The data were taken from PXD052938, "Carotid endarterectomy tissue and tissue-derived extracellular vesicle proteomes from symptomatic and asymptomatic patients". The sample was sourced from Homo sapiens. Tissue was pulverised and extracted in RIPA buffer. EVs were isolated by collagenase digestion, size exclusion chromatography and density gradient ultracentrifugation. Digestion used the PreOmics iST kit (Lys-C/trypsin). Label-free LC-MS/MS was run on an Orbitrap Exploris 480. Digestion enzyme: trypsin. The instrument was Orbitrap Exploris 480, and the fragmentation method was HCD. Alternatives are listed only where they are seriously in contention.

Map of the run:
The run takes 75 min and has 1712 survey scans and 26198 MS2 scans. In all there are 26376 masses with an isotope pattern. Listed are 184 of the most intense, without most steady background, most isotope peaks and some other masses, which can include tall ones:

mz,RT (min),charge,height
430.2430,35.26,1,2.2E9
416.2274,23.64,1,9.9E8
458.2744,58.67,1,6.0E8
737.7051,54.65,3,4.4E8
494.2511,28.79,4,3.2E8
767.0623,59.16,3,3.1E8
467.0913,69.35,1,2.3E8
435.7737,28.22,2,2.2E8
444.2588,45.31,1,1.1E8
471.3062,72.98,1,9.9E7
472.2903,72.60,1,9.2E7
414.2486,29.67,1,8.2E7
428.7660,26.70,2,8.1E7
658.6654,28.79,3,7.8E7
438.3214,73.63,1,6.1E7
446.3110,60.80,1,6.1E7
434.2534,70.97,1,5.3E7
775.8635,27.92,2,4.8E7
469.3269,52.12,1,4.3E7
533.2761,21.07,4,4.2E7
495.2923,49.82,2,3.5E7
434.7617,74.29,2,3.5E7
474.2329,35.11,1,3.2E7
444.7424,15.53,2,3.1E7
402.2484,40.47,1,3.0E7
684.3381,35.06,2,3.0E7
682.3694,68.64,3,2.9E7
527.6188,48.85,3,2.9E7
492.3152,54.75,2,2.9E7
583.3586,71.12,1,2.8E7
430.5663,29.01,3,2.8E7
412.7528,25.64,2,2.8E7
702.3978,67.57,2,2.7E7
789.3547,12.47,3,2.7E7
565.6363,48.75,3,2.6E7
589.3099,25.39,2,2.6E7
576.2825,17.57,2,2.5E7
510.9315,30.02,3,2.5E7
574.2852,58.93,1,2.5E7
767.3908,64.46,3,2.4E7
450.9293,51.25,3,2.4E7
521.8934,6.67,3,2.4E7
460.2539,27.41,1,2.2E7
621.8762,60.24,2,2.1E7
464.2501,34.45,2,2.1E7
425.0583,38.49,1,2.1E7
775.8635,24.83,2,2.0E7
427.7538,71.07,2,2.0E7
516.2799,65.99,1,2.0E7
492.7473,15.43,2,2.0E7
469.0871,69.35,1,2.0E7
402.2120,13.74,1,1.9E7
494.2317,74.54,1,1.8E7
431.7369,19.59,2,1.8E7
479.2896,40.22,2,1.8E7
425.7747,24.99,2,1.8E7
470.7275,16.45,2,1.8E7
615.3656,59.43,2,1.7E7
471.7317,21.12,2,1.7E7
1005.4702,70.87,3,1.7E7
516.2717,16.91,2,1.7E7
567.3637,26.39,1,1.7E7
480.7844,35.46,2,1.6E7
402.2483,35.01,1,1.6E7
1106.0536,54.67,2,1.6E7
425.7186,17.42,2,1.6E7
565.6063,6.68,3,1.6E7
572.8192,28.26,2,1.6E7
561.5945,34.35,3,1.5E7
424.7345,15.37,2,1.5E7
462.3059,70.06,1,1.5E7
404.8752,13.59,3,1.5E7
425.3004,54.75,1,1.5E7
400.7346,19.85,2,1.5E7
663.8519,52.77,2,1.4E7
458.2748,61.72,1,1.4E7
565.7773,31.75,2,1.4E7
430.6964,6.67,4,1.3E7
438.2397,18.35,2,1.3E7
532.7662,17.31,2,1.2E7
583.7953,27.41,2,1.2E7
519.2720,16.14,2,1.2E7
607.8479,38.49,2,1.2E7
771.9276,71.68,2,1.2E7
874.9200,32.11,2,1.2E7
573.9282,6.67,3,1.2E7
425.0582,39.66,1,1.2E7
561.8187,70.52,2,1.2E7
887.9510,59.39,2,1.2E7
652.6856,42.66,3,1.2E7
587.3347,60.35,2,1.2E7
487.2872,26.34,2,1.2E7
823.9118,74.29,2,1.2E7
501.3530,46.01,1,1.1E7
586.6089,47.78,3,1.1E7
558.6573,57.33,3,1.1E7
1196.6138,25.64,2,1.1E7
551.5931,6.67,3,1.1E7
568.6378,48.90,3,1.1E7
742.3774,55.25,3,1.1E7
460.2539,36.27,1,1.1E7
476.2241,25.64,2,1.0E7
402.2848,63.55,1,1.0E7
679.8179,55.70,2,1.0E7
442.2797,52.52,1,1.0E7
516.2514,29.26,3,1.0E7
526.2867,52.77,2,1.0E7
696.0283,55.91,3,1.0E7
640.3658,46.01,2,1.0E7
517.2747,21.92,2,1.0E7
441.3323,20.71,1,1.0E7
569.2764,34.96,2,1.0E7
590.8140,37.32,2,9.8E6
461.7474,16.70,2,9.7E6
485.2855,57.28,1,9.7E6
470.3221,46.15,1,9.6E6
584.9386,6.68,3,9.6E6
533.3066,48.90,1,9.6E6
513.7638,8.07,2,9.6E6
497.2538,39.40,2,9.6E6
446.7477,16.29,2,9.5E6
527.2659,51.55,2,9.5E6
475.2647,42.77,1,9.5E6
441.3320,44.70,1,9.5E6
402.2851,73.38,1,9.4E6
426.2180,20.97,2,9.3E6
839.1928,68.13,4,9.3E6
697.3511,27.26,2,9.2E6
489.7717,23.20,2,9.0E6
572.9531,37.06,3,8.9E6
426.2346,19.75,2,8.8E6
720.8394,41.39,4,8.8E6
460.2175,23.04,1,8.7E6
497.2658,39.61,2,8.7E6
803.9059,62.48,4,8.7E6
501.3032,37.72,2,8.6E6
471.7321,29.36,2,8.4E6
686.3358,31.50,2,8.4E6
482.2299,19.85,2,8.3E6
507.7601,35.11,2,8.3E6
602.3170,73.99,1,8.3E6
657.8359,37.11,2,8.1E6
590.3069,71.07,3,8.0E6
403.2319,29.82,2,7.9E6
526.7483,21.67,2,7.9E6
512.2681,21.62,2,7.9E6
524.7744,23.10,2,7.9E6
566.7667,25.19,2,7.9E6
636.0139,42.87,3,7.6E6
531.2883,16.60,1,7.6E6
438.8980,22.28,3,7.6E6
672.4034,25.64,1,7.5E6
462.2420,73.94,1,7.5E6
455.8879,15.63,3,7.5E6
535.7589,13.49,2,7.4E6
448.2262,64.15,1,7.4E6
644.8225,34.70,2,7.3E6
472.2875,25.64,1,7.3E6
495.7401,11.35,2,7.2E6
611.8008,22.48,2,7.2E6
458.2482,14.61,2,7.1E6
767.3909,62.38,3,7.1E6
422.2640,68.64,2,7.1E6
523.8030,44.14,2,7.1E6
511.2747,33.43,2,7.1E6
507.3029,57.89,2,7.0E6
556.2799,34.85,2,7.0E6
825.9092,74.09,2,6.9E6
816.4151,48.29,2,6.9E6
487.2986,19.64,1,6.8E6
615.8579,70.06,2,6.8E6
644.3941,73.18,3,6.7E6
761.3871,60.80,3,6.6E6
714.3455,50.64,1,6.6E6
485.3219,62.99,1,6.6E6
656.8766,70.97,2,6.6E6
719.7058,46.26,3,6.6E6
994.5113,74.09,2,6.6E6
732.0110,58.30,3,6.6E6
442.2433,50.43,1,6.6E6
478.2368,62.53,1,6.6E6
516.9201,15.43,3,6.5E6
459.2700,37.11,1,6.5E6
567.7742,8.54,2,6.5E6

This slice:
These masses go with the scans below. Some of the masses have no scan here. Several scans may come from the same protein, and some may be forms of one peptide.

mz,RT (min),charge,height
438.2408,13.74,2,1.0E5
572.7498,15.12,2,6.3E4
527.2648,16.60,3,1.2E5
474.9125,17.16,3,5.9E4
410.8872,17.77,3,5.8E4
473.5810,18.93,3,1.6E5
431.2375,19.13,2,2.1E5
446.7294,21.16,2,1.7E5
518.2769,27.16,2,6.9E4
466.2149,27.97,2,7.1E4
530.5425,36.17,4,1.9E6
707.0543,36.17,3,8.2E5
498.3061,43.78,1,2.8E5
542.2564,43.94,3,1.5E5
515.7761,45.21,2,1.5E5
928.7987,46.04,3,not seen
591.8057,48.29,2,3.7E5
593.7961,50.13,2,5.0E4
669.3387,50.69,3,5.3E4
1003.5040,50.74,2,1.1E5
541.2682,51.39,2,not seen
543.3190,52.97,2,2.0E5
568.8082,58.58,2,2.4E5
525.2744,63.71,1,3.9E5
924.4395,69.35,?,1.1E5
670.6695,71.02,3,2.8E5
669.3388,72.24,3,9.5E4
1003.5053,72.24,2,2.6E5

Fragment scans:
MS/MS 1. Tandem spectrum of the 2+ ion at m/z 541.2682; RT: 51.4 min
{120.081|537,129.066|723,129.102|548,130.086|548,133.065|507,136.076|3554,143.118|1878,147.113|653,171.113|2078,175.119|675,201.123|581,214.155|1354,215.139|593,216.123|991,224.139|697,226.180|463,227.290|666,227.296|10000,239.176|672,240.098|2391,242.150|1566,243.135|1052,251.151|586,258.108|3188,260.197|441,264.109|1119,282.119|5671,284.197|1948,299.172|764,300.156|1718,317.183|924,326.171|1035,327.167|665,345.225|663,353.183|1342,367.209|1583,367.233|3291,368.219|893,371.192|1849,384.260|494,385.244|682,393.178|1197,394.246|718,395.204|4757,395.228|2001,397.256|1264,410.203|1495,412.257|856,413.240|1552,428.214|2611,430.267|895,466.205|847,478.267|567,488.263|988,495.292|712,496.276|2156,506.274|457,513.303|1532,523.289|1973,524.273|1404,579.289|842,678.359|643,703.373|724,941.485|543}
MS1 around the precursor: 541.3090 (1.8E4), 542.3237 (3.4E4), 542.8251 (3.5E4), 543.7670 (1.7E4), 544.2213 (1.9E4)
Call: no reliable match

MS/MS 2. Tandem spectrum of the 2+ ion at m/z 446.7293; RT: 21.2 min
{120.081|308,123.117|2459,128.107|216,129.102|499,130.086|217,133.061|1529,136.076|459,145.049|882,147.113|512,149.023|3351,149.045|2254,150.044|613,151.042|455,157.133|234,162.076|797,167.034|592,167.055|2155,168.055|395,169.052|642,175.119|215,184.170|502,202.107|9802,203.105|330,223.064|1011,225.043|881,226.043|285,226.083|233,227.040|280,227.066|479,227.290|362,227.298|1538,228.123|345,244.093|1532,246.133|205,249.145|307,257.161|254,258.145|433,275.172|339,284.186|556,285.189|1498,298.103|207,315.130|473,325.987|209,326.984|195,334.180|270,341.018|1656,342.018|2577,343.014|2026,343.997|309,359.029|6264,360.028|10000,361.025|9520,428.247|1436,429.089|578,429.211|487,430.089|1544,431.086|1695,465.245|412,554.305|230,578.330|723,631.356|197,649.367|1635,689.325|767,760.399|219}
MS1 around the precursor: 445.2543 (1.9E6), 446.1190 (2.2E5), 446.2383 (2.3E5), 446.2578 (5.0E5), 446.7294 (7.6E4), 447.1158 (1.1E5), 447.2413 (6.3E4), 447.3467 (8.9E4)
Call: DQALW(+3.99)QK [40%]
Protein: Ectonucleoside triphosphate diphosphohydrolase 1 (ENTPD1, P49961), if the peptide is right
Interpreted peaks: 649.367 (y5+) | 244.093 (b2+) | 578.330 (y4+) | 147.113 (y1+) | 129.102 (y1-H2O+) | 227.066 (b2-NH3+) | 315.130 (b3+) | 258.145 (y2-NH3+) | 465.245 (y3+) | 275.172 (y2+) | 257.161 (y2-H2O+) | 226.083 (b2-H2O+) | 760.399 (y6-NH3+) | 130.086 (y1-NH3+) | 298.103 (b3-NH3+)

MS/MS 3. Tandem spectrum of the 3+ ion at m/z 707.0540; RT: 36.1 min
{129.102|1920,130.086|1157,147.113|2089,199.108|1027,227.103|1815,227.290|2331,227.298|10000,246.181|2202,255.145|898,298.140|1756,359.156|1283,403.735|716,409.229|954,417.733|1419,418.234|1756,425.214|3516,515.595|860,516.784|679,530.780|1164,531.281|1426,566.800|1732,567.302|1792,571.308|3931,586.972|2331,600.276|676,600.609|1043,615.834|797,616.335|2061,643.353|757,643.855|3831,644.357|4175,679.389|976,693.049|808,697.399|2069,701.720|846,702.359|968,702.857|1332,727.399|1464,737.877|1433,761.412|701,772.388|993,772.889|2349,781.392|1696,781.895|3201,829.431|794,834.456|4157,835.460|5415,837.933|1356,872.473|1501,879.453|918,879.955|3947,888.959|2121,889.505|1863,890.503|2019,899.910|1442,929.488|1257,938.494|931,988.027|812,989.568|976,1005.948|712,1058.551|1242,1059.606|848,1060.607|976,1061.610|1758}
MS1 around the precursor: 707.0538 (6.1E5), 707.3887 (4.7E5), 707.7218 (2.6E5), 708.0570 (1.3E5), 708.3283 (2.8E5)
Call: GRVSVPTHPEAVGDASLTVVK [90%]
Protein: Versican core protein (VCAN, P13611)
Interpreted peaks: 834.456 (b8+) | 246.181 (y2+) | 147.113 (y1+) | 697.399 (b7+) | 890.503 (y9+ 13C) | 129.102 (y1-H2O+) | 889.505 (y9+) | 872.473 (y9-NH3+) | 531.281 (b10++ 13C) | 417.733 (b8++) | 530.780 (b10++) | 130.086 (y1-NH3+) | 679.389 (b7-H2O+) | 1060.607 (y11+ 13C) | 1059.606 (y11+) | 615.834 (b12++) | 643.353 (y13++)

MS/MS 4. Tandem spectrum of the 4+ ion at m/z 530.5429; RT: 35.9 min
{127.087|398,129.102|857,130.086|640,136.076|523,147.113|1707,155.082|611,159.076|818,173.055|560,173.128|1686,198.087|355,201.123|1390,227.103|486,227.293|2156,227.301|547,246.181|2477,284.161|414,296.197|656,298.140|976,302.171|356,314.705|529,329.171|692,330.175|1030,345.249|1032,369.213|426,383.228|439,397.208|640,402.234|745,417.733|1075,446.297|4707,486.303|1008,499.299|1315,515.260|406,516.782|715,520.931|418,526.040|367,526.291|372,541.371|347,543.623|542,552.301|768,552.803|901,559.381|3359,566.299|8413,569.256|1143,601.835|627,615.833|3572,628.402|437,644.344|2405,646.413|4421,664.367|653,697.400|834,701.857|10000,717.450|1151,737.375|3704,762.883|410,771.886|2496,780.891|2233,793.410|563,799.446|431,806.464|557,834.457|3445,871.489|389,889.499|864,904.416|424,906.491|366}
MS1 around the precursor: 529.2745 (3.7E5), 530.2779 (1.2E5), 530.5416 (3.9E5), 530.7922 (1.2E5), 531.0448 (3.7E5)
The same neutral mass as scan 3, in a different charge state and at about the same time. The peaks in common include scan 3's b7+, b8+, b8++, b12++, y1+, y2+ and y9+.
Call: GRVSVPTHPEAVGDASLTVVK [99%]
Protein: Versican core protein (VCAN, P13611)
Interpreted peaks: 701.857 (b14++) | 566.299 (b11++) | 446.297 (y4+) | 646.413 (y6+) | 737.375 (b15++) | 615.833 (b12++) | 834.457 (b8+) | 559.381 (y5+) | 771.886 (b16-H2O++) | 246.181 (y2+) | 644.344 (b13++) | 780.891 (b16++) | 147.113 (y1+) | 173.128 (y3++) | 201.123 (int. SL) | 499.299 (b5+) | 717.450 (y7+) | 569.256 (int. PEAVGD) | 417.733 (b8++) | 345.249 (y3+) | 298.140 (int. PEA) | 889.499 (y9+) | 129.102 (y1-H2O+) | 697.400 (b7+) | 159.076 (int. AS) | 130.086 (y1-NH3+) | 173.055 (int. GD) | 806.464 (a8+) | 314.705 (y6-H2O++) | 227.103 (int. PE) | 383.228 (int. VSVP) | 628.402 (y6-H2O+) | 520.931 (b16+++) | 284.161 (int. SVP) | 871.489 (y9-H2O+) | 526.291 (precursor-NH3++++) | 526.040 (precursor-H2O++++) | 302.171 (int. SLT) | 541.371 (y5-H2O+)
Probable second peptide in the scan: GPLEYVPSAK (2+, m/z 530.79): 155.082 (b2+) | 397.208 (b4+) | 402.234 (y4+) | 664.367 (y6+) | 793.410 (y7+) | 906.491 (y8+)

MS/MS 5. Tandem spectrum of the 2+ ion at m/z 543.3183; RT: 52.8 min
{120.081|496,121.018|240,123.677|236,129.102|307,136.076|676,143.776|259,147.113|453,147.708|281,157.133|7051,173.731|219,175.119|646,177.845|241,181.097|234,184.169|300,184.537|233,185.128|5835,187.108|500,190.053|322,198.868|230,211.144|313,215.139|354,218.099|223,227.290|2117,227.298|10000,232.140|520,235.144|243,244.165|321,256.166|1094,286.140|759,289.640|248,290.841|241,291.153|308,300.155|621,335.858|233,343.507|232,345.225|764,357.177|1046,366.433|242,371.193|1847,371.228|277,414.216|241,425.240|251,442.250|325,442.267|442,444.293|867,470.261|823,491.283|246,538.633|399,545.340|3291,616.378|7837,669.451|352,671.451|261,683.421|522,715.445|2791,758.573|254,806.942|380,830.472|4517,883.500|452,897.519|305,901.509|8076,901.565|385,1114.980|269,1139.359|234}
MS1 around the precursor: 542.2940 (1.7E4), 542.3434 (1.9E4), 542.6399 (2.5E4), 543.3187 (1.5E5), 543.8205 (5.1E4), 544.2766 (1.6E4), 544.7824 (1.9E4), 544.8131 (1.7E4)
Call: ALADVATVLGR [99%]
Protein: Nicastrin (NCSTN, Q92542)
Interpreted peaks: 901.509 (y9+) | 616.378 (y6+) | 157.133 (a2+) | 185.128 (b2+) | 830.472 (y8+) | 545.340 (y5+) | 715.445 (y7+) | 371.193 (b4+) | 256.166 (b3+) | 357.177 (int. ADVA) | 444.293 (y4+) | 470.261 (b5+) | 345.225 (y3+) | 286.140 (int. ADV) | 175.119 (y1+) | 300.155 (int. LAD) | 232.140 (y2+) | 883.500 (y9-H2O+) | 442.267 (a5+) | 442.250 (y9-H2O++) | 371.228 (int. VATV)

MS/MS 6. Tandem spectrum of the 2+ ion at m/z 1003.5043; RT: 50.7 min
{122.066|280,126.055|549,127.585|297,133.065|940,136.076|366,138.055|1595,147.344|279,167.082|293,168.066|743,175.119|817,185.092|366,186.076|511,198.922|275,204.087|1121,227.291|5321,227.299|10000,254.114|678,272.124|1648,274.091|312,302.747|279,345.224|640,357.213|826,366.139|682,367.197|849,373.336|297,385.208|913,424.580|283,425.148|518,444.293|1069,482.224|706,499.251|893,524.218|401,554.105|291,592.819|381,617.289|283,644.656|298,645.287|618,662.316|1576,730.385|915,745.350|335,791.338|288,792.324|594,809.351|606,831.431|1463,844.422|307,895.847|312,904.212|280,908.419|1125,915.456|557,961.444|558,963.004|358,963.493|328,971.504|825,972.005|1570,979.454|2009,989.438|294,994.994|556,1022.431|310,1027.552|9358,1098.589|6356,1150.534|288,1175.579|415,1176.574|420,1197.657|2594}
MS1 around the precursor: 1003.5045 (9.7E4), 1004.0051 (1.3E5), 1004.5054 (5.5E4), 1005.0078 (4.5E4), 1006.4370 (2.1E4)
Call: PSSINYM(+15.99)VAPVTGNDVGIR [99%]
Protein: Syntenin-1 (SDCBP, O00560)
Interpreted peaks: 1027.552 (y10+) | 1098.589 (y11+) | 1197.657 (y12+) | 979.454 (b9+) | 272.124 (b3+) | 662.316 (b6+) | 972.005 (precursor-CH4SO++ 13C) | 831.431 (y8+) | 908.419 (b8+) | 444.293 (y4+) | 730.385 (y7+) | 385.208 (b4+) | 499.251 (b5+) | 367.197 (b4-H2O+) | 357.213 (a4+) | 971.504 (precursor-CH4SO++) | 175.119 (y1+) | 482.224 (b5-NH3+) | 254.114 (b3-H2O+) | 345.224 (y3+) | 645.287 (b6-NH3+) | 809.351 (b7+) | 792.324 (b7-NH3+) | 961.444 (b9-H2O+) | 915.456 (b9-CH4SO+) | 994.994 (precursor-NH3++) | 425.148 (int. NYM(+15.99)) | 1176.574 (b11+ 13C) | 1175.579 (b11+) | 524.218 (int. NYM(+15.99)V) | 136.076 (immonium Y) | 185.092 (b2+) | 745.350 (b7-CH4SO+) | 844.422 (b8-CH4SO+) | 167.082 (b2-H2O+) | 791.338 (b7-H2O+)

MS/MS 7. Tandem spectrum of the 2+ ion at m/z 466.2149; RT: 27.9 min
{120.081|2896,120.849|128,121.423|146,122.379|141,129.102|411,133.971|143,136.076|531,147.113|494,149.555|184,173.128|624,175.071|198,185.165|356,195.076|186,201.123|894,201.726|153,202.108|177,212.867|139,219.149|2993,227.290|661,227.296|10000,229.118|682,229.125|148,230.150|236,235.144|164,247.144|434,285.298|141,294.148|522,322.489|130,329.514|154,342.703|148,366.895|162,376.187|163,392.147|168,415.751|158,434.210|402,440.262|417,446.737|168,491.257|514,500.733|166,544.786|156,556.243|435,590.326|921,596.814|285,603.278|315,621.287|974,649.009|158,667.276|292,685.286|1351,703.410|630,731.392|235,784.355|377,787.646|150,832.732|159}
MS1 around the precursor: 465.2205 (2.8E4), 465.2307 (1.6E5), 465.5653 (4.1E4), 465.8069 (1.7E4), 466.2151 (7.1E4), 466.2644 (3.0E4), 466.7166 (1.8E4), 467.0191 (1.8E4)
Call: FVEFDM(+15.99)K [99%]
Protein: LIM and senescent cell antigen-like-containing domain protein 1 (LIMS1, P48059) (or a close relative)
Interpreted peaks: 219.149 (a2+) | 120.081 (immonium F) | 685.286 (y5+) | 621.287 (y5-CH4SO+) | 294.148 (y2+) | 147.113 (y1+) | 556.243 (y4+) | 247.144 (b2+) | 129.102 (y1-H2O+) | 784.355 (y6+) | 667.276 (y5-H2O+) | 230.150 (y2-CH4SO+) | 392.147 (y3-NH3+) | 376.187 (b3+)

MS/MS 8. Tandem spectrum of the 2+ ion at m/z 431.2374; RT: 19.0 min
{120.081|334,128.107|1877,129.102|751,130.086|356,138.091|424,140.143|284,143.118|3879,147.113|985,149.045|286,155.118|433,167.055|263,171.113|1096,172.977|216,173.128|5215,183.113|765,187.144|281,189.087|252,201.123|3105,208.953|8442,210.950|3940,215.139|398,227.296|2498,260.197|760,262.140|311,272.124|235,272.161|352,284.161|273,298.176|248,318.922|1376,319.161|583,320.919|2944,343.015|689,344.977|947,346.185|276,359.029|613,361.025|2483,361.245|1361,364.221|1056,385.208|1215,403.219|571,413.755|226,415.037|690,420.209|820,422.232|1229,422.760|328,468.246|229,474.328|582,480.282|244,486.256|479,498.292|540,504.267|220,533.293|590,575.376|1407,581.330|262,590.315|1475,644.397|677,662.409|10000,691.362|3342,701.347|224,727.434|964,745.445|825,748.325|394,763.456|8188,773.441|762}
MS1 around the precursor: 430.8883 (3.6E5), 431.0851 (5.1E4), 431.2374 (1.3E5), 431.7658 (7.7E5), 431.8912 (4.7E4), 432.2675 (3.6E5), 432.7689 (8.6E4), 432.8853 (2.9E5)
Call: GLTGLTGDK [99%]
Protein: Collagen alpha-1(XVI) chain (COL16A1, Q07092)
Interpreted peaks: 143.118 (a2+) | 691.362 (y7+) | 590.315 (y6+) | 422.232 (precursor-H2O++) | 171.113 (b2+) | 147.113 (y1+) | 420.209 (y4+) | 129.102 (y1-H2O+) | 533.293 (y5+) | 319.161 (y3+) | 130.086 (y1-NH3+) | 272.161 (b3+) | 262.140 (y2+) | 346.185 (y7++)
Probable second peptide in the scan: VTSTLTIK (2+, m/z 431.77): 201.123 (b2+) | 260.197 (y2+) | 361.245 (y3+) | 474.328 (y4+) | 575.376 (y5+) | 662.409 (y6+) | 763.456 (y7+)

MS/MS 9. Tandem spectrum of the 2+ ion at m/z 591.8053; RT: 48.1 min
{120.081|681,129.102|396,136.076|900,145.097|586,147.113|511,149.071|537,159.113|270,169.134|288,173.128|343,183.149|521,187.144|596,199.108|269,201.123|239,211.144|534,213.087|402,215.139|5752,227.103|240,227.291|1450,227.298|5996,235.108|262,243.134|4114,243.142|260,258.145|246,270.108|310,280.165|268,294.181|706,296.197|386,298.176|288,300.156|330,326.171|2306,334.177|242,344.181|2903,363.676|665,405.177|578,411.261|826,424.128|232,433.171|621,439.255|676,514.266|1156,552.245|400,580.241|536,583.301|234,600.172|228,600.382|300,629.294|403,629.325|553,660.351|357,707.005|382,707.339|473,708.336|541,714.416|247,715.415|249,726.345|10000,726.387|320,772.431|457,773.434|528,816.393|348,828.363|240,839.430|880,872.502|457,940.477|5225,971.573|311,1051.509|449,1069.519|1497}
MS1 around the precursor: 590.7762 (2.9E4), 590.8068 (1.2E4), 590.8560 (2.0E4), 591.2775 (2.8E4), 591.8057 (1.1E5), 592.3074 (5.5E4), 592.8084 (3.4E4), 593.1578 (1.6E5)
Call: IETIPN(+0.98)GYFK [99%]
Protein: Prolargin (PRELP, P51888)
Interpreted peaks: 726.345 (y6+) | 215.139 (a2+) | 940.477 (y8+) | 243.134 (b2+) | 344.181 (b3+) | 326.171 (b3-H2O+) | 1069.519 (y9+) | 514.266 (y4+) | 136.076 (immonium Y) | 839.430 (y7+) | 294.181 (y2+) | 120.081 (immonium F) | 439.255 (b4-H2O+) | 363.676 (y6++) | 433.171 (int. PN(+0.98)GY) | 580.241 (int. PN(+0.98)GYF) | 211.144 (int. IP) | 183.149 (int. IP-CO) | 147.113 (y1+) | 1051.509 (y9-H2O+) | 629.294 (y5+) | 213.087 (int. PN(+0.98)) | 129.102 (y1-H2O+) | 270.108 (int. PN(+0.98)G)

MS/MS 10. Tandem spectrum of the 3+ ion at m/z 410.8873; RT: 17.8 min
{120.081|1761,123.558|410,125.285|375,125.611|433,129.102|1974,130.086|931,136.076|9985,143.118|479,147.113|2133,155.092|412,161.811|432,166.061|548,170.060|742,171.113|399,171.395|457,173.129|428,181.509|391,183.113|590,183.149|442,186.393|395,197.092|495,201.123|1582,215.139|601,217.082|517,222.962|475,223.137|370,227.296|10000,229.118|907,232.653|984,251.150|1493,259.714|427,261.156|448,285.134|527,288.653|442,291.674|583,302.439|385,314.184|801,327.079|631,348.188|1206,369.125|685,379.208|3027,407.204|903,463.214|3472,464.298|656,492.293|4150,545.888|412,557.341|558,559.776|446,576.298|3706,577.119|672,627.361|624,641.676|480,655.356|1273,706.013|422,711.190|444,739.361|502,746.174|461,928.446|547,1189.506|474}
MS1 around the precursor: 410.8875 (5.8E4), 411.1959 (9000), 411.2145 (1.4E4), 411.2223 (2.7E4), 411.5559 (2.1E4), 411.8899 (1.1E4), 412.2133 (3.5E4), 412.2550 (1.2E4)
Call: IHQLYLDSNK [99%]
Protein: Prolargin (PRELP, P51888)
Interpreted peaks: 136.076 (immonium Y) | 492.293 (b4+) | 576.298 (y5+) | 463.214 (y4+) | 379.208 (b3+) | 147.113 (y1+) | 129.102 (y1-H2O+) | 201.123 (int. LD-CO) | 251.150 (b2+) | 655.356 (b5+) | 348.188 (y3+) | 130.086 (y1-NH3+) | 229.118 (int. LD) | 464.298 (a4+) | 627.361 (a5+) | 739.361 (y6+) | 261.156 (y2+) | 288.653 (y5++)

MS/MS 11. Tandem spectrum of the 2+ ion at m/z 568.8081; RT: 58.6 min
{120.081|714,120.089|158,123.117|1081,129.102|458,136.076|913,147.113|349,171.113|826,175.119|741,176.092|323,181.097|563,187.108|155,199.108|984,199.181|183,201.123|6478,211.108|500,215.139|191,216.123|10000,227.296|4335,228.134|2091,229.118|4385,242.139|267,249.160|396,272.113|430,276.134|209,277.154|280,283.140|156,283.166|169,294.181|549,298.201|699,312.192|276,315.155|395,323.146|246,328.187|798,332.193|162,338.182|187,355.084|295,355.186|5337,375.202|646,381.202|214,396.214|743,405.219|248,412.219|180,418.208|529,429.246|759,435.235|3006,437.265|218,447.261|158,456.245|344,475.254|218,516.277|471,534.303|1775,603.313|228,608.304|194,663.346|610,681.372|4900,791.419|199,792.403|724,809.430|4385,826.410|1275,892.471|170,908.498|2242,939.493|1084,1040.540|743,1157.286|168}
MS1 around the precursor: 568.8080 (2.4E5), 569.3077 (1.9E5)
Call: DIVQFVPYR [99%]
Protein: Copine-1 (CPNE1, Q99829)
Interpreted peaks: 201.123 (a2+) | 681.372 (y5+) | 229.118 (b2+) | 809.430 (y6+) | 435.235 (y3+) | 908.498 (y7+) | 228.134 (int. VQ) | 534.303 (y4+) | 136.076 (immonium Y) | 328.187 (b3+) | 175.119 (y1+) | 792.403 (y6-NH3+) | 120.081 (immonium F) | 375.202 (int. VQF) | 418.208 (y3-NH3+) | 211.108 (b2-H2O+) | 456.245 (b4+) | 405.219 (y6++) | 603.313 (b5+) | 276.134 (int. QF) | 338.182 (y2+)

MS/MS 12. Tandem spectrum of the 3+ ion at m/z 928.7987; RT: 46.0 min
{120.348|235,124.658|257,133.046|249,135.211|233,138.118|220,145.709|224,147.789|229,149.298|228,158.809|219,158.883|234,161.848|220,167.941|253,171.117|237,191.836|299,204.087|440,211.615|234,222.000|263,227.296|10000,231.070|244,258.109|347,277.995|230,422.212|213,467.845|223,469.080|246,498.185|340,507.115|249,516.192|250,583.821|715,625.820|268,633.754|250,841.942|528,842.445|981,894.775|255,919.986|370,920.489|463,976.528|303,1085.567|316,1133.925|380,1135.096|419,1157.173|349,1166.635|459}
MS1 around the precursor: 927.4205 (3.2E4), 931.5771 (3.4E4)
Call: EEQEVAM(+15.99)LGVPHNPAPPM(+15.99)STVIHIR [90%]
Protein: Interferon-induced transmembrane protein 2 (IFITM2, Q01629)
Interpreted peaks: 842.445 (y15++ 13C) | 583.821 (y10++) | 841.942 (y15++) | 920.489 (y17++ 13C) | 1166.635 (y10+) | 1135.096 (y21++) | 919.986 (y17++) | 498.185 (b4-H2O+) | 1085.567 (y20++) | 976.528 (y18++) | 516.192 (b4+)

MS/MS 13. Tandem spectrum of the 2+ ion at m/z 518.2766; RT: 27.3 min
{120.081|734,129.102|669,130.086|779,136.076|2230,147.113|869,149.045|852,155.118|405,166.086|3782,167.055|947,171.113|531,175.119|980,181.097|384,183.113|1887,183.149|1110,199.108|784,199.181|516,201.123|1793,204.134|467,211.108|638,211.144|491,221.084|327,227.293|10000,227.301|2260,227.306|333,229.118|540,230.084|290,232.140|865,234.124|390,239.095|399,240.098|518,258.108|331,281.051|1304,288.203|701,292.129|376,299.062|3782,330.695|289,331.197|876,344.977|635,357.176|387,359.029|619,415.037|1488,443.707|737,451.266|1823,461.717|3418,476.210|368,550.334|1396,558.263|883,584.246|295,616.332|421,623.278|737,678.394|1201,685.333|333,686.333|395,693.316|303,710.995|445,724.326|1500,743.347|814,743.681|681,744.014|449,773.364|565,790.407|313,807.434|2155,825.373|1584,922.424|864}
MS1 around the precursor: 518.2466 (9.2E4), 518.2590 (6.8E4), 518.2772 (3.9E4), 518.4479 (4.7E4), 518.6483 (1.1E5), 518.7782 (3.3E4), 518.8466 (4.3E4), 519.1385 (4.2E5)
Call: EVEQVYLR [99%]
Protein: Meteorin-like protein (METRNL, Q641Q3)
Interpreted peaks: 136.076 (immonium Y) | 807.434 (y6+) | 451.266 (y3+) | 201.123 (a2+) | 550.334 (y4+) | 678.394 (y5+) | 175.119 (y1+) | 288.203 (y2+) | 211.108 (b2-H2O+) | 229.118 (b2+) | 790.407 (y6-NH3+)

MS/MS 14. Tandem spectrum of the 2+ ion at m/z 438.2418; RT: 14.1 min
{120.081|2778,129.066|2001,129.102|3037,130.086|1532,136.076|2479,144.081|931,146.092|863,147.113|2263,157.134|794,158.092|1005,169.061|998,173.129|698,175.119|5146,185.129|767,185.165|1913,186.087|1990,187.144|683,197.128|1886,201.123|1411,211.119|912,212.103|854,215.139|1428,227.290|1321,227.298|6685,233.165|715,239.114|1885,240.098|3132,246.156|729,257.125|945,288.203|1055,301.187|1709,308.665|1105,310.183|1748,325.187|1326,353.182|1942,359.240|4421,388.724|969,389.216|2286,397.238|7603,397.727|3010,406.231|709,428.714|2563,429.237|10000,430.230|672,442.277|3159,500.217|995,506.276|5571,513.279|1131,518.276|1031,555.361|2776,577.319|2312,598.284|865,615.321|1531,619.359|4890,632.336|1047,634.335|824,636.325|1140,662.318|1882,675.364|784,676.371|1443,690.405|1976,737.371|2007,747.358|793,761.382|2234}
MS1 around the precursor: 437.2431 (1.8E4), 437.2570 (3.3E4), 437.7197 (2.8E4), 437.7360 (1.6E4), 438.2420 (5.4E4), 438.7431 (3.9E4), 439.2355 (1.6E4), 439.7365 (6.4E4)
Call: QQIM(+15.99)ALR [99%]
Protein: Glypican-6 (GPC6, Q9Y625)
Interpreted peaks: 429.237 (precursor-H2O++) | 506.276 (y4+) | 175.119 (y1+) | 619.359 (y5+) | 359.240 (y3+) | 442.277 (y4-CH4SO+) | 240.098 (b2-NH3+) | 555.361 (y5-CH4SO+) | 353.182 (b3-NH3+) | 239.114 (b2-H2O+) | 310.183 (y5++) | 288.203 (y2+) | 158.092 (y1-NH3+) | 500.217 (b4-NH3+) | 257.125 (b2+)

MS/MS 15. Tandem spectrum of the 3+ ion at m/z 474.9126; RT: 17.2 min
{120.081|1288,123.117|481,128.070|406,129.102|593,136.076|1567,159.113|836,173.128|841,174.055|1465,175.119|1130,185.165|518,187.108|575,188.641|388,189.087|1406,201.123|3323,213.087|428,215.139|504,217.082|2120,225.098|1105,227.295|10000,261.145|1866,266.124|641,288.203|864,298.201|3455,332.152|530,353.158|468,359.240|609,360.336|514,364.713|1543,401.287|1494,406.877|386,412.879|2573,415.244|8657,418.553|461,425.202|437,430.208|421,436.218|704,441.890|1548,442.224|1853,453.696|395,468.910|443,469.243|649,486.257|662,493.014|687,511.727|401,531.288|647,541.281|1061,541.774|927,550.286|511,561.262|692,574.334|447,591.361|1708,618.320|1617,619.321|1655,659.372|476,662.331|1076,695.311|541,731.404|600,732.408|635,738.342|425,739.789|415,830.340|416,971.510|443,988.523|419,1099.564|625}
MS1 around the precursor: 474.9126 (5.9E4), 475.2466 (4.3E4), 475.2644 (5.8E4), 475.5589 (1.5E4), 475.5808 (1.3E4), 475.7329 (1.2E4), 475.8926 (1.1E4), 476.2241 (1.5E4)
Call: VSHQAGDHW(+3.99)LIR [90%]
Protein: Major vault protein (MVP, Q14764)
Interpreted peaks: 412.879 (y10+++) | 442.224 (y7-NH3++) | 591.361 (y4+) | 441.890 (y11+++) | 364.713 (y5++) | 401.287 (y3+) | 175.119 (y1+) | 662.331 (y11++) | 541.281 (y9-H2O++) | 541.774 (y9-NH3++) | 288.203 (y2+) | 159.113 (a2+) | 486.257 (y8++) | 469.243 (precursor-H2O+++ 13C) | 1099.564 (y9+) | 187.108 (b2+) | 695.311 (b7+) | 550.286 (y9++) | 353.158 (int. SHQ) | 574.334 (y4-NH3+) | 468.910 (precursor-H2O+++) | 971.510 (y8+) | 511.727 (b9++)

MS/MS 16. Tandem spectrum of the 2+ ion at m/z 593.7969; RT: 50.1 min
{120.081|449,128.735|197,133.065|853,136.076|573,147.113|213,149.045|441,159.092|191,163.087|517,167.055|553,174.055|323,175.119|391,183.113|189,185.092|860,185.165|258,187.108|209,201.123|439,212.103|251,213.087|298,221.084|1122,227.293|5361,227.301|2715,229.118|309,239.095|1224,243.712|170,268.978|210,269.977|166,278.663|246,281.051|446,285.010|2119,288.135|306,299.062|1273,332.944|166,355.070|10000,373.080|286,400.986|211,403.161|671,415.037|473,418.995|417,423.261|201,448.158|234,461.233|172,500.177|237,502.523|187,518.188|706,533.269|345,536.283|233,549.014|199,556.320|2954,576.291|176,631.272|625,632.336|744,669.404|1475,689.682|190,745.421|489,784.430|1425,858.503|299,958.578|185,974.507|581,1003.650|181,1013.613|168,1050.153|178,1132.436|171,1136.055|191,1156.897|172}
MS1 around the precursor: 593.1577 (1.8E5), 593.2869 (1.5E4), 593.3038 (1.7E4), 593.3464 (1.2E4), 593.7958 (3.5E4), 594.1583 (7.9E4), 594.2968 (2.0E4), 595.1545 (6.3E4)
Call: DPW(+3.99)DLPVGQR [90%]
Protein: Carbohydrate sulfotransferase 14 (CHST14, Q8NCH0)
Interpreted peaks: 556.320 (y5+) | 669.404 (y6+) | 784.430 (y7+) | 185.092 (a2+) | 518.188 (b4+) | 403.161 (b3+) | 631.272 (b5+) | 974.507 (y8+) | 175.119 (y1+) | 213.087 (b2+) | 278.663 (y5++) | 500.177 (b4-H2O+) | 536.283 (y9++) | 159.092 (immonium W)

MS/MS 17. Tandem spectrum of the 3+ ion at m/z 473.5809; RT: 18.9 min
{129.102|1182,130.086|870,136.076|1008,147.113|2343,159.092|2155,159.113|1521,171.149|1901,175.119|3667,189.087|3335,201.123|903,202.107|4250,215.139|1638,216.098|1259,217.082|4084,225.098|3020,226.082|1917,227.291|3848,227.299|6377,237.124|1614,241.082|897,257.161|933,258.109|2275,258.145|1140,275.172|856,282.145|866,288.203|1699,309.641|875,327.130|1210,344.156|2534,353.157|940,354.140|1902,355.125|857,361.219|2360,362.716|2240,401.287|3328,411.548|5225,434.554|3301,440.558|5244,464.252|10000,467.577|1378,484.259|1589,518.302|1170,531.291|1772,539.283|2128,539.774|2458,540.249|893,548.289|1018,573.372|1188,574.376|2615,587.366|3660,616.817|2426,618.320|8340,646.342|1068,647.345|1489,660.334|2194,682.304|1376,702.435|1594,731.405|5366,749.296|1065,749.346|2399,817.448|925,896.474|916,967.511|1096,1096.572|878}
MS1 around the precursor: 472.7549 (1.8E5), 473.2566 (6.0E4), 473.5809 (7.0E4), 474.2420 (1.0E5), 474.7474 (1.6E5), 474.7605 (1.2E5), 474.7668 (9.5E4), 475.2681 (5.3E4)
Against scan 15, this peptide measures about 4.00 Da lighter. Recurring here: that scan's y1+, y2+ and y3+. Shifted by that mass, divided by the ion's charge: scan 15's y4+ to 587.366, y5++ to 362.716, y8+ to 967.511, y8++ to 484.259, y9++ to 548.289.
Call: VSHQAGDHWLIR [99%]
Protein: Major vault protein (MVP, Q14764)
Interpreted peaks: 440.558 (y11+++) | 411.548 (y10+++) | 175.119 (y1+) | 587.366 (y4+) | 401.287 (y3+) | 539.774 (y9-NH3++) | 616.817 (y10++) | 362.716 (y5++) | 660.334 (y11++) | 159.092 (immonium W) | 539.283 (y9-H2O++) | 288.203 (y2+) | 484.259 (y8++) | 159.113 (a2+) | 467.577 (precursor-H2O+++) | 967.511 (y8+) | 548.289 (y9++) | 353.157 (int. SHQ) | 896.474 (y7+)

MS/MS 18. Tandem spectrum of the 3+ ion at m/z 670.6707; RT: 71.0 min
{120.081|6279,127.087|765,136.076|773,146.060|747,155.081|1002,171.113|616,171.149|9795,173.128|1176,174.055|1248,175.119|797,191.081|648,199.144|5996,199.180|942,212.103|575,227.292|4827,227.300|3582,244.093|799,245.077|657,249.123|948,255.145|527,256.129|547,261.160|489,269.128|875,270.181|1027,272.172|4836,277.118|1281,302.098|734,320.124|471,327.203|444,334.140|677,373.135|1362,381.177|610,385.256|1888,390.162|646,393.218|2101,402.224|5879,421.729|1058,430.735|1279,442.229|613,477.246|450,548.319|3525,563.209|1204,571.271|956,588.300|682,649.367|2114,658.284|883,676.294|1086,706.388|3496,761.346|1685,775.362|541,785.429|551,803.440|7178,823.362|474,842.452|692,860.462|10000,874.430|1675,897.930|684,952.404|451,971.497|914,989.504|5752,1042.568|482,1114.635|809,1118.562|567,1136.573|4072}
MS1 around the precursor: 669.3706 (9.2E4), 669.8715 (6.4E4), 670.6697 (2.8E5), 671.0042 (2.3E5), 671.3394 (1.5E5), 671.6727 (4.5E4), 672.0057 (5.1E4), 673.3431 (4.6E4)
Call: VVAGDEW(+3.99)LFEGPGTYIPR [90%]
Protein: Major vault protein (MVP, Q14764)
Interpreted peaks: 860.462 (y8+) | 171.149 (a2+) | 803.440 (y7+) | 120.081 (immonium F) | 199.144 (b2+) | 402.224 (y7++) | 989.504 (y9+) | 272.172 (y2+) | 1136.573 (y10+) | 548.319 (y4+) | 706.388 (y6+) | 649.367 (y5+) | 393.218 (y7-H2O++) | 385.256 (y3+) | 761.346 (b7+) | 874.430 (b8+) | 373.135 (int. AGDE) | 277.118 (int. FE) | 430.735 (y8++) | 421.729 (y8-H2O++) | 270.181 (b3+) | 155.081 (int. GP) | 571.271 (b6+) | 249.123 (int. FE-CO) | 971.497 (y9-H2O+) | 244.093 (int. AGD) | 175.119 (y1+) | 136.076 (immonium Y) | 127.087 (int. GP-CO) | 302.098 (int. GDE) | 842.452 (y8-H2O+) | 334.140 (int. FEG) | 245.077 (int. DE) | 171.113 (int. VA) | 442.229 (b5+) | 212.103 (int. GPG) | 1118.562 (y10-H2O+) | 785.429 (y7-H2O+) | 256.129 (int. PGT) | 255.145 (y2-NH3+) | 261.160 (int. LF) | 320.124 (int. EW(+3.99)) | 327.203 (b4+)

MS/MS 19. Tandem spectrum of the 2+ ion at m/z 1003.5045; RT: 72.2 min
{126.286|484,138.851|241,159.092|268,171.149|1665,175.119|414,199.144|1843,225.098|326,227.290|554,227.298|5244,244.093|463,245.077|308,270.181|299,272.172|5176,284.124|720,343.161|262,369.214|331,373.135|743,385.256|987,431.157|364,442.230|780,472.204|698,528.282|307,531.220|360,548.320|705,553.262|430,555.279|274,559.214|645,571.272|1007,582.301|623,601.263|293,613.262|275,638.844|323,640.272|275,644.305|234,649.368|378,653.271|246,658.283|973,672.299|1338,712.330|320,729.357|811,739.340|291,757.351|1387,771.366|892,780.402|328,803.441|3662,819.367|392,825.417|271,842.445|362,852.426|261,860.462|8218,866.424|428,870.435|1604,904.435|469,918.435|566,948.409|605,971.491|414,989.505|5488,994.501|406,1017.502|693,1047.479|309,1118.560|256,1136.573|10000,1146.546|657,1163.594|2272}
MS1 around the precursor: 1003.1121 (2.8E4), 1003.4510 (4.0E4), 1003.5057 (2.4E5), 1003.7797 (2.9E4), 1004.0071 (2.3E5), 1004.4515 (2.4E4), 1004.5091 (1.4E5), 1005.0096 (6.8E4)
Against scan 18, the neutral mass is about 4.00 Da lighter. The peaks in common include scan 18's y2+, y3+, y4+, y5+, y7+, y8+, y9+ and y10+. Moved by the same mass: that scan's b7+ to 757.351, b8+ to 870.435.
Call: VVAGDEWLFEGPGTYIPR [99%]
Protein: Major vault protein (MVP, Q14764)
Interpreted peaks: 1136.573 (y10+) | 860.462 (y8+) | 989.505 (y9+) | 272.172 (y2+) | 803.441 (y7+) | 199.144 (b2+) | 171.149 (a2+) | 870.435 (b8+) | 757.351 (b7+) | 571.272 (b6+) | 385.256 (y3+) | 729.357 (a7+) | 442.230 (b5+) | 373.135 (int. AGDE) | 284.124 (int. EGP) | 548.320 (y4+) | 1017.502 (b9+) | 1146.546 (b10+) | 904.435 (y16++) | 244.093 (int. AGD) | 553.262 (b6-H2O+) | 175.119 (y1+) | 971.491 (y9-H2O+) | 994.501 (precursor-H2O++) | 649.368 (y5+) | 431.157 (int. DEW) | 842.445 (y8-H2O+) | 245.077 (int. DE) | 270.181 (b3+) | 739.340 (b7-H2O+) | 159.092 (immonium W) | 343.161 (int. VAGD) | 852.426 (b8-H2O+) | 1118.560 (y10-H2O+)

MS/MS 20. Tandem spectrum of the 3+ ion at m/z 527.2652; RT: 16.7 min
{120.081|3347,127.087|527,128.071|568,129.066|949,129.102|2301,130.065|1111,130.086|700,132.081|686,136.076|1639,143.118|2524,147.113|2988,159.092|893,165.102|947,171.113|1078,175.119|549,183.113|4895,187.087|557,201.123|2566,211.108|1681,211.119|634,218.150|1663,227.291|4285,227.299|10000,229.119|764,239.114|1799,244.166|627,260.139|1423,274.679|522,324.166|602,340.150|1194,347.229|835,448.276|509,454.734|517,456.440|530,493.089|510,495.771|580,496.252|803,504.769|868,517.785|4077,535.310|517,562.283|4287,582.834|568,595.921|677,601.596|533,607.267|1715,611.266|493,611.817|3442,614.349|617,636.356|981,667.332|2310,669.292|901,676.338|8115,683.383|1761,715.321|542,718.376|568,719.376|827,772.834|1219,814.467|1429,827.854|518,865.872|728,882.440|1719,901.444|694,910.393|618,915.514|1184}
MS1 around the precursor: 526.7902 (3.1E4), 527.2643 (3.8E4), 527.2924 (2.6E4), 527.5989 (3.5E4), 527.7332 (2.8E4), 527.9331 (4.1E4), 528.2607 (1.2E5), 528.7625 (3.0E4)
Call: EVEVDRSETSTSLK [99%]
Protein: Collagen alpha-1(XII) chain (COL12A1, Q99715)
Interpreted peaks: 676.338 (y12++) | 562.283 (y10++) | 611.817 (y11++) | 147.113 (y1+) | 201.123 (a2+) | 667.332 (y12-H2O++) | 129.102 (y1-H2O+) | 211.108 (b2-H2O+) | 340.150 (b3-H2O+) | 636.356 (y6+) | 504.769 (y9++) | 347.229 (y3+) | 496.252 (y9-NH3++) | 229.119 (b2+) | 130.086 (y1-NH3+) | 535.310 (y5+) | 448.276 (y4+)

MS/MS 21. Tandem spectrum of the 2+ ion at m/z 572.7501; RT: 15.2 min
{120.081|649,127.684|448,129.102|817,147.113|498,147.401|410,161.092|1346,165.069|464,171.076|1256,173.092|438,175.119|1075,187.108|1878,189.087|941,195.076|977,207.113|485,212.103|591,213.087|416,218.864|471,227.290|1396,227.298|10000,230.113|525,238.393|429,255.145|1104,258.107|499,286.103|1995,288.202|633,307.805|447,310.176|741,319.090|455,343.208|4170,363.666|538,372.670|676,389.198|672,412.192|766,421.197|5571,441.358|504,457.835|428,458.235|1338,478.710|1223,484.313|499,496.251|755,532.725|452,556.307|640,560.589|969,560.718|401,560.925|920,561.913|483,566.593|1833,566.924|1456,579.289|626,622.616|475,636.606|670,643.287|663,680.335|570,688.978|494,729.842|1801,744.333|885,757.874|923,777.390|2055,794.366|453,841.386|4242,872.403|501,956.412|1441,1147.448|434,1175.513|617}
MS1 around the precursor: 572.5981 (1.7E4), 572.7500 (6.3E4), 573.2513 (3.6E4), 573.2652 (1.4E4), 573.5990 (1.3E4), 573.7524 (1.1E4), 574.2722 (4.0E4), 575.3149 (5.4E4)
Call: TSDPTM(+15.99)SSFR [99%]
Protein: Collagen alpha-1(XII) chain (COL12A1, Q99715)
Interpreted peaks: 421.197 (y7++) | 841.386 (y7+) | 777.390 (y7-CH4SO+) | 286.103 (b3-H2O+) | 956.412 (y8+) | 161.092 (a2+) | 171.076 (b2-H2O+) | 478.710 (y8++) | 175.119 (y1+) | 189.087 (b2+) | 744.333 (y6+) | 412.192 (y7-H2O++) | 496.251 (y4+) | 372.670 (y6++) | 389.198 (y7-CH4SO++) | 643.287 (y5+) | 120.081 (immonium F) | 579.289 (y5-CH4SO+) | 680.335 (y6-CH4SO+) | 363.666 (y6-H2O++)

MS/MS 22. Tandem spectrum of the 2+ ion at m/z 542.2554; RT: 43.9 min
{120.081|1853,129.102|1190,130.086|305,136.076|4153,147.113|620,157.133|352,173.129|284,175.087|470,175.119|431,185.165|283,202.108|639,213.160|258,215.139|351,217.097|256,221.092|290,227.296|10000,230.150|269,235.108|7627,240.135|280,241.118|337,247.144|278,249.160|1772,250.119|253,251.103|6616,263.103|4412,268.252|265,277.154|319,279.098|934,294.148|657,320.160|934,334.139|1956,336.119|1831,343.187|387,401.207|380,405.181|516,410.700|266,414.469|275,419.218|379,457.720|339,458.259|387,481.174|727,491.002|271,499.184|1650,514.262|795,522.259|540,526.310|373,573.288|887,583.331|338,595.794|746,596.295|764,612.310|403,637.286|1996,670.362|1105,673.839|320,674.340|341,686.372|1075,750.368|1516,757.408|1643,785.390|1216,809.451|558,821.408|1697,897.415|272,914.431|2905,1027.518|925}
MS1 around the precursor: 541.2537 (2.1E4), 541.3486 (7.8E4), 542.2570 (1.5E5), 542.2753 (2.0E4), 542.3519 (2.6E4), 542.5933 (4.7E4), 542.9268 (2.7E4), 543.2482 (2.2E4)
Call: DFALDVEM(+15.99)K [99%]
Protein: Fibulin-2 (FBLN2, P98095)
Interpreted peaks: 235.108 (a2+) | 263.103 (b2+) | 637.286 (y5+) | 334.139 (b3+) | 120.081 (immonium F) | 821.408 (y7+) | 757.408 (y7-CH4SO+) | 750.368 (y6+) | 129.102 (y1-H2O+) | 686.372 (y6-CH4SO+) | 573.288 (y5-CH4SO+) | 294.148 (y2+) | 147.113 (y1+) | 522.259 (y4+) | 405.181 (y3-H2O+) | 458.259 (y4-CH4SO+) | 130.086 (y1-NH3+) | 230.150 (y2-CH4SO+)
Probable second peptide in the scan: DYGVYLEDSGHTLR (3+, m/z 542.26): 175.119 (y1+) | 279.098 (b2+) | 336.119 (b3+) | 526.310 (y4+) | 583.331 (y5+) | 670.362 (y6+) | 785.390 (y7+) | 914.431 (y8+) | 1027.518 (y9+)

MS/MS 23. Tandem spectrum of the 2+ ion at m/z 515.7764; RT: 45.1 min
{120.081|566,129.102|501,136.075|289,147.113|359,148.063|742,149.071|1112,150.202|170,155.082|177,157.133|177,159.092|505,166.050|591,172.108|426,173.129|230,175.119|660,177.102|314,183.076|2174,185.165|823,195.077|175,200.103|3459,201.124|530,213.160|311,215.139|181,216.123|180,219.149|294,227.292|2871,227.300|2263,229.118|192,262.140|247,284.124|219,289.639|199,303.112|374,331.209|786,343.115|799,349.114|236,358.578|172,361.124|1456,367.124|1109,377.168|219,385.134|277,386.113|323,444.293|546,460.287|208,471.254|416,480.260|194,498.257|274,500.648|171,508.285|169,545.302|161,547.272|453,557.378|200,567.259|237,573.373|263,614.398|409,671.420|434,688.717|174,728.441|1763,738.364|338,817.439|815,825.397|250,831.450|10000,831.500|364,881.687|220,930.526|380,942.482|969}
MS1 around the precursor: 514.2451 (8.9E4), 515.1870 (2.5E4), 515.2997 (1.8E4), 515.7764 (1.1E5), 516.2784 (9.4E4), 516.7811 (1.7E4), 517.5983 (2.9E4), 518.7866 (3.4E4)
Call: AQCGGGLLGVR [99%]
Protein: Versican core protein (VCAN, P13611)
Interpreted peaks: 831.450 (y9+) | 200.103 (b2+) | 183.076 (b2-NH3+) | 728.441 (y8+) | 942.482 (y10-NH3+) | 331.209 (y3+) | 175.119 (y1+) | 444.293 (y4+) | 671.420 (y7+) | 172.108 (a2+) | 614.398 (y6+) | 303.112 (b3+) | 557.378 (y5+) | 480.260 (y10++)

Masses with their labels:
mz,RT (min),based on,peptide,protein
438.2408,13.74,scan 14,QQIM(+15.99)ALR,GPC6
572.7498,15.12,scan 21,TSDPTM(+15.99)SSFR,COL12A1
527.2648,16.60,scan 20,EVEVDRSETSTSLK,COL12A1
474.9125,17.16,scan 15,VSHQAGDHW(+3.99)LIR,MVP
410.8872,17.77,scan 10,IHQLYLDSNK,PRELP
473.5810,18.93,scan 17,VSHQAGDHWLIR,MVP
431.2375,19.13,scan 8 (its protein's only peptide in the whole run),GLTGLTGDK,COL16A1 (rests on one peptide)
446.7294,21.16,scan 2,DQALW(+3.99)QK (only a guess),"ENTPD1, if the peptide is right"
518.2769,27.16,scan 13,EVEQVYLR,METRNL
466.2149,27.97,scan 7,FVEFDM(+15.99)K,LIMS1 (or a close relative)
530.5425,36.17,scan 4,GRVSVPTHPEAVGDASLTVVK,VCAN
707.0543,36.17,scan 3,GRVSVPTHPEAVGDASLTVVK,VCAN
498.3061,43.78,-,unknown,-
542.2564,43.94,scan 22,DFALDVEM(+15.99)K,FBLN2
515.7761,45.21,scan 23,AQCGGGLLGVR,VCAN
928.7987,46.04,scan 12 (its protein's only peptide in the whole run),EEQEVAM(+15.99)LGVPHNPAPPM(+15.99)STVIHIR,IFITM2 (rests on one peptide)
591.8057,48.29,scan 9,IETIPN(+0.98)GYFK,PRELP
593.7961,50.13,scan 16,DPW(+3.99)DLPVGQR,CHST14
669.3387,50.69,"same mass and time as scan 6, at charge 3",PSSINYM(+15.99)VAPVTGNDVGIR,SDCBP
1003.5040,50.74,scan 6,PSSINYM(+15.99)VAPVTGNDVGIR,SDCBP
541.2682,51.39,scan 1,unknown,-
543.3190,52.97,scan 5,ALADVATVLGR,NCSTN
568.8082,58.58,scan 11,DIVQFVPYR,CPNE1
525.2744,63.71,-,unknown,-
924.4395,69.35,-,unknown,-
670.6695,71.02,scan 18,VVAGDEW(+3.99)LFEGPGTYIPR,MVP
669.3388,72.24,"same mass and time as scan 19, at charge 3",VVAGDEWLFEGPGTYIPR,MVP
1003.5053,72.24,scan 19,VVAGDEWLFEGPGTYIPR,MVP

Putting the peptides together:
- Scans 3, 4 and 23: 2 peptides of Versican core protein (VCAN, P13611). These scans cover residues 99-119 and 313-323 of its 3396 residues.
- Scans 9 and 10: 2 peptides of Prolargin (PRELP, P51888). These scans cover residues 244-263 of its 382 residues.
- Scans 15, 17, 18 and 19: 2 peptides of Major vault protein (MVP, Q14764). These scans cover residues 137-154 and 349-360 of its 893 residues.
- Scans 20 and 21: 2 peptides of Collagen alpha-1(XII) chain (COL12A1, Q99715). These scans cover residues 1095-1104 and 1609-1622 of its 3063 residues.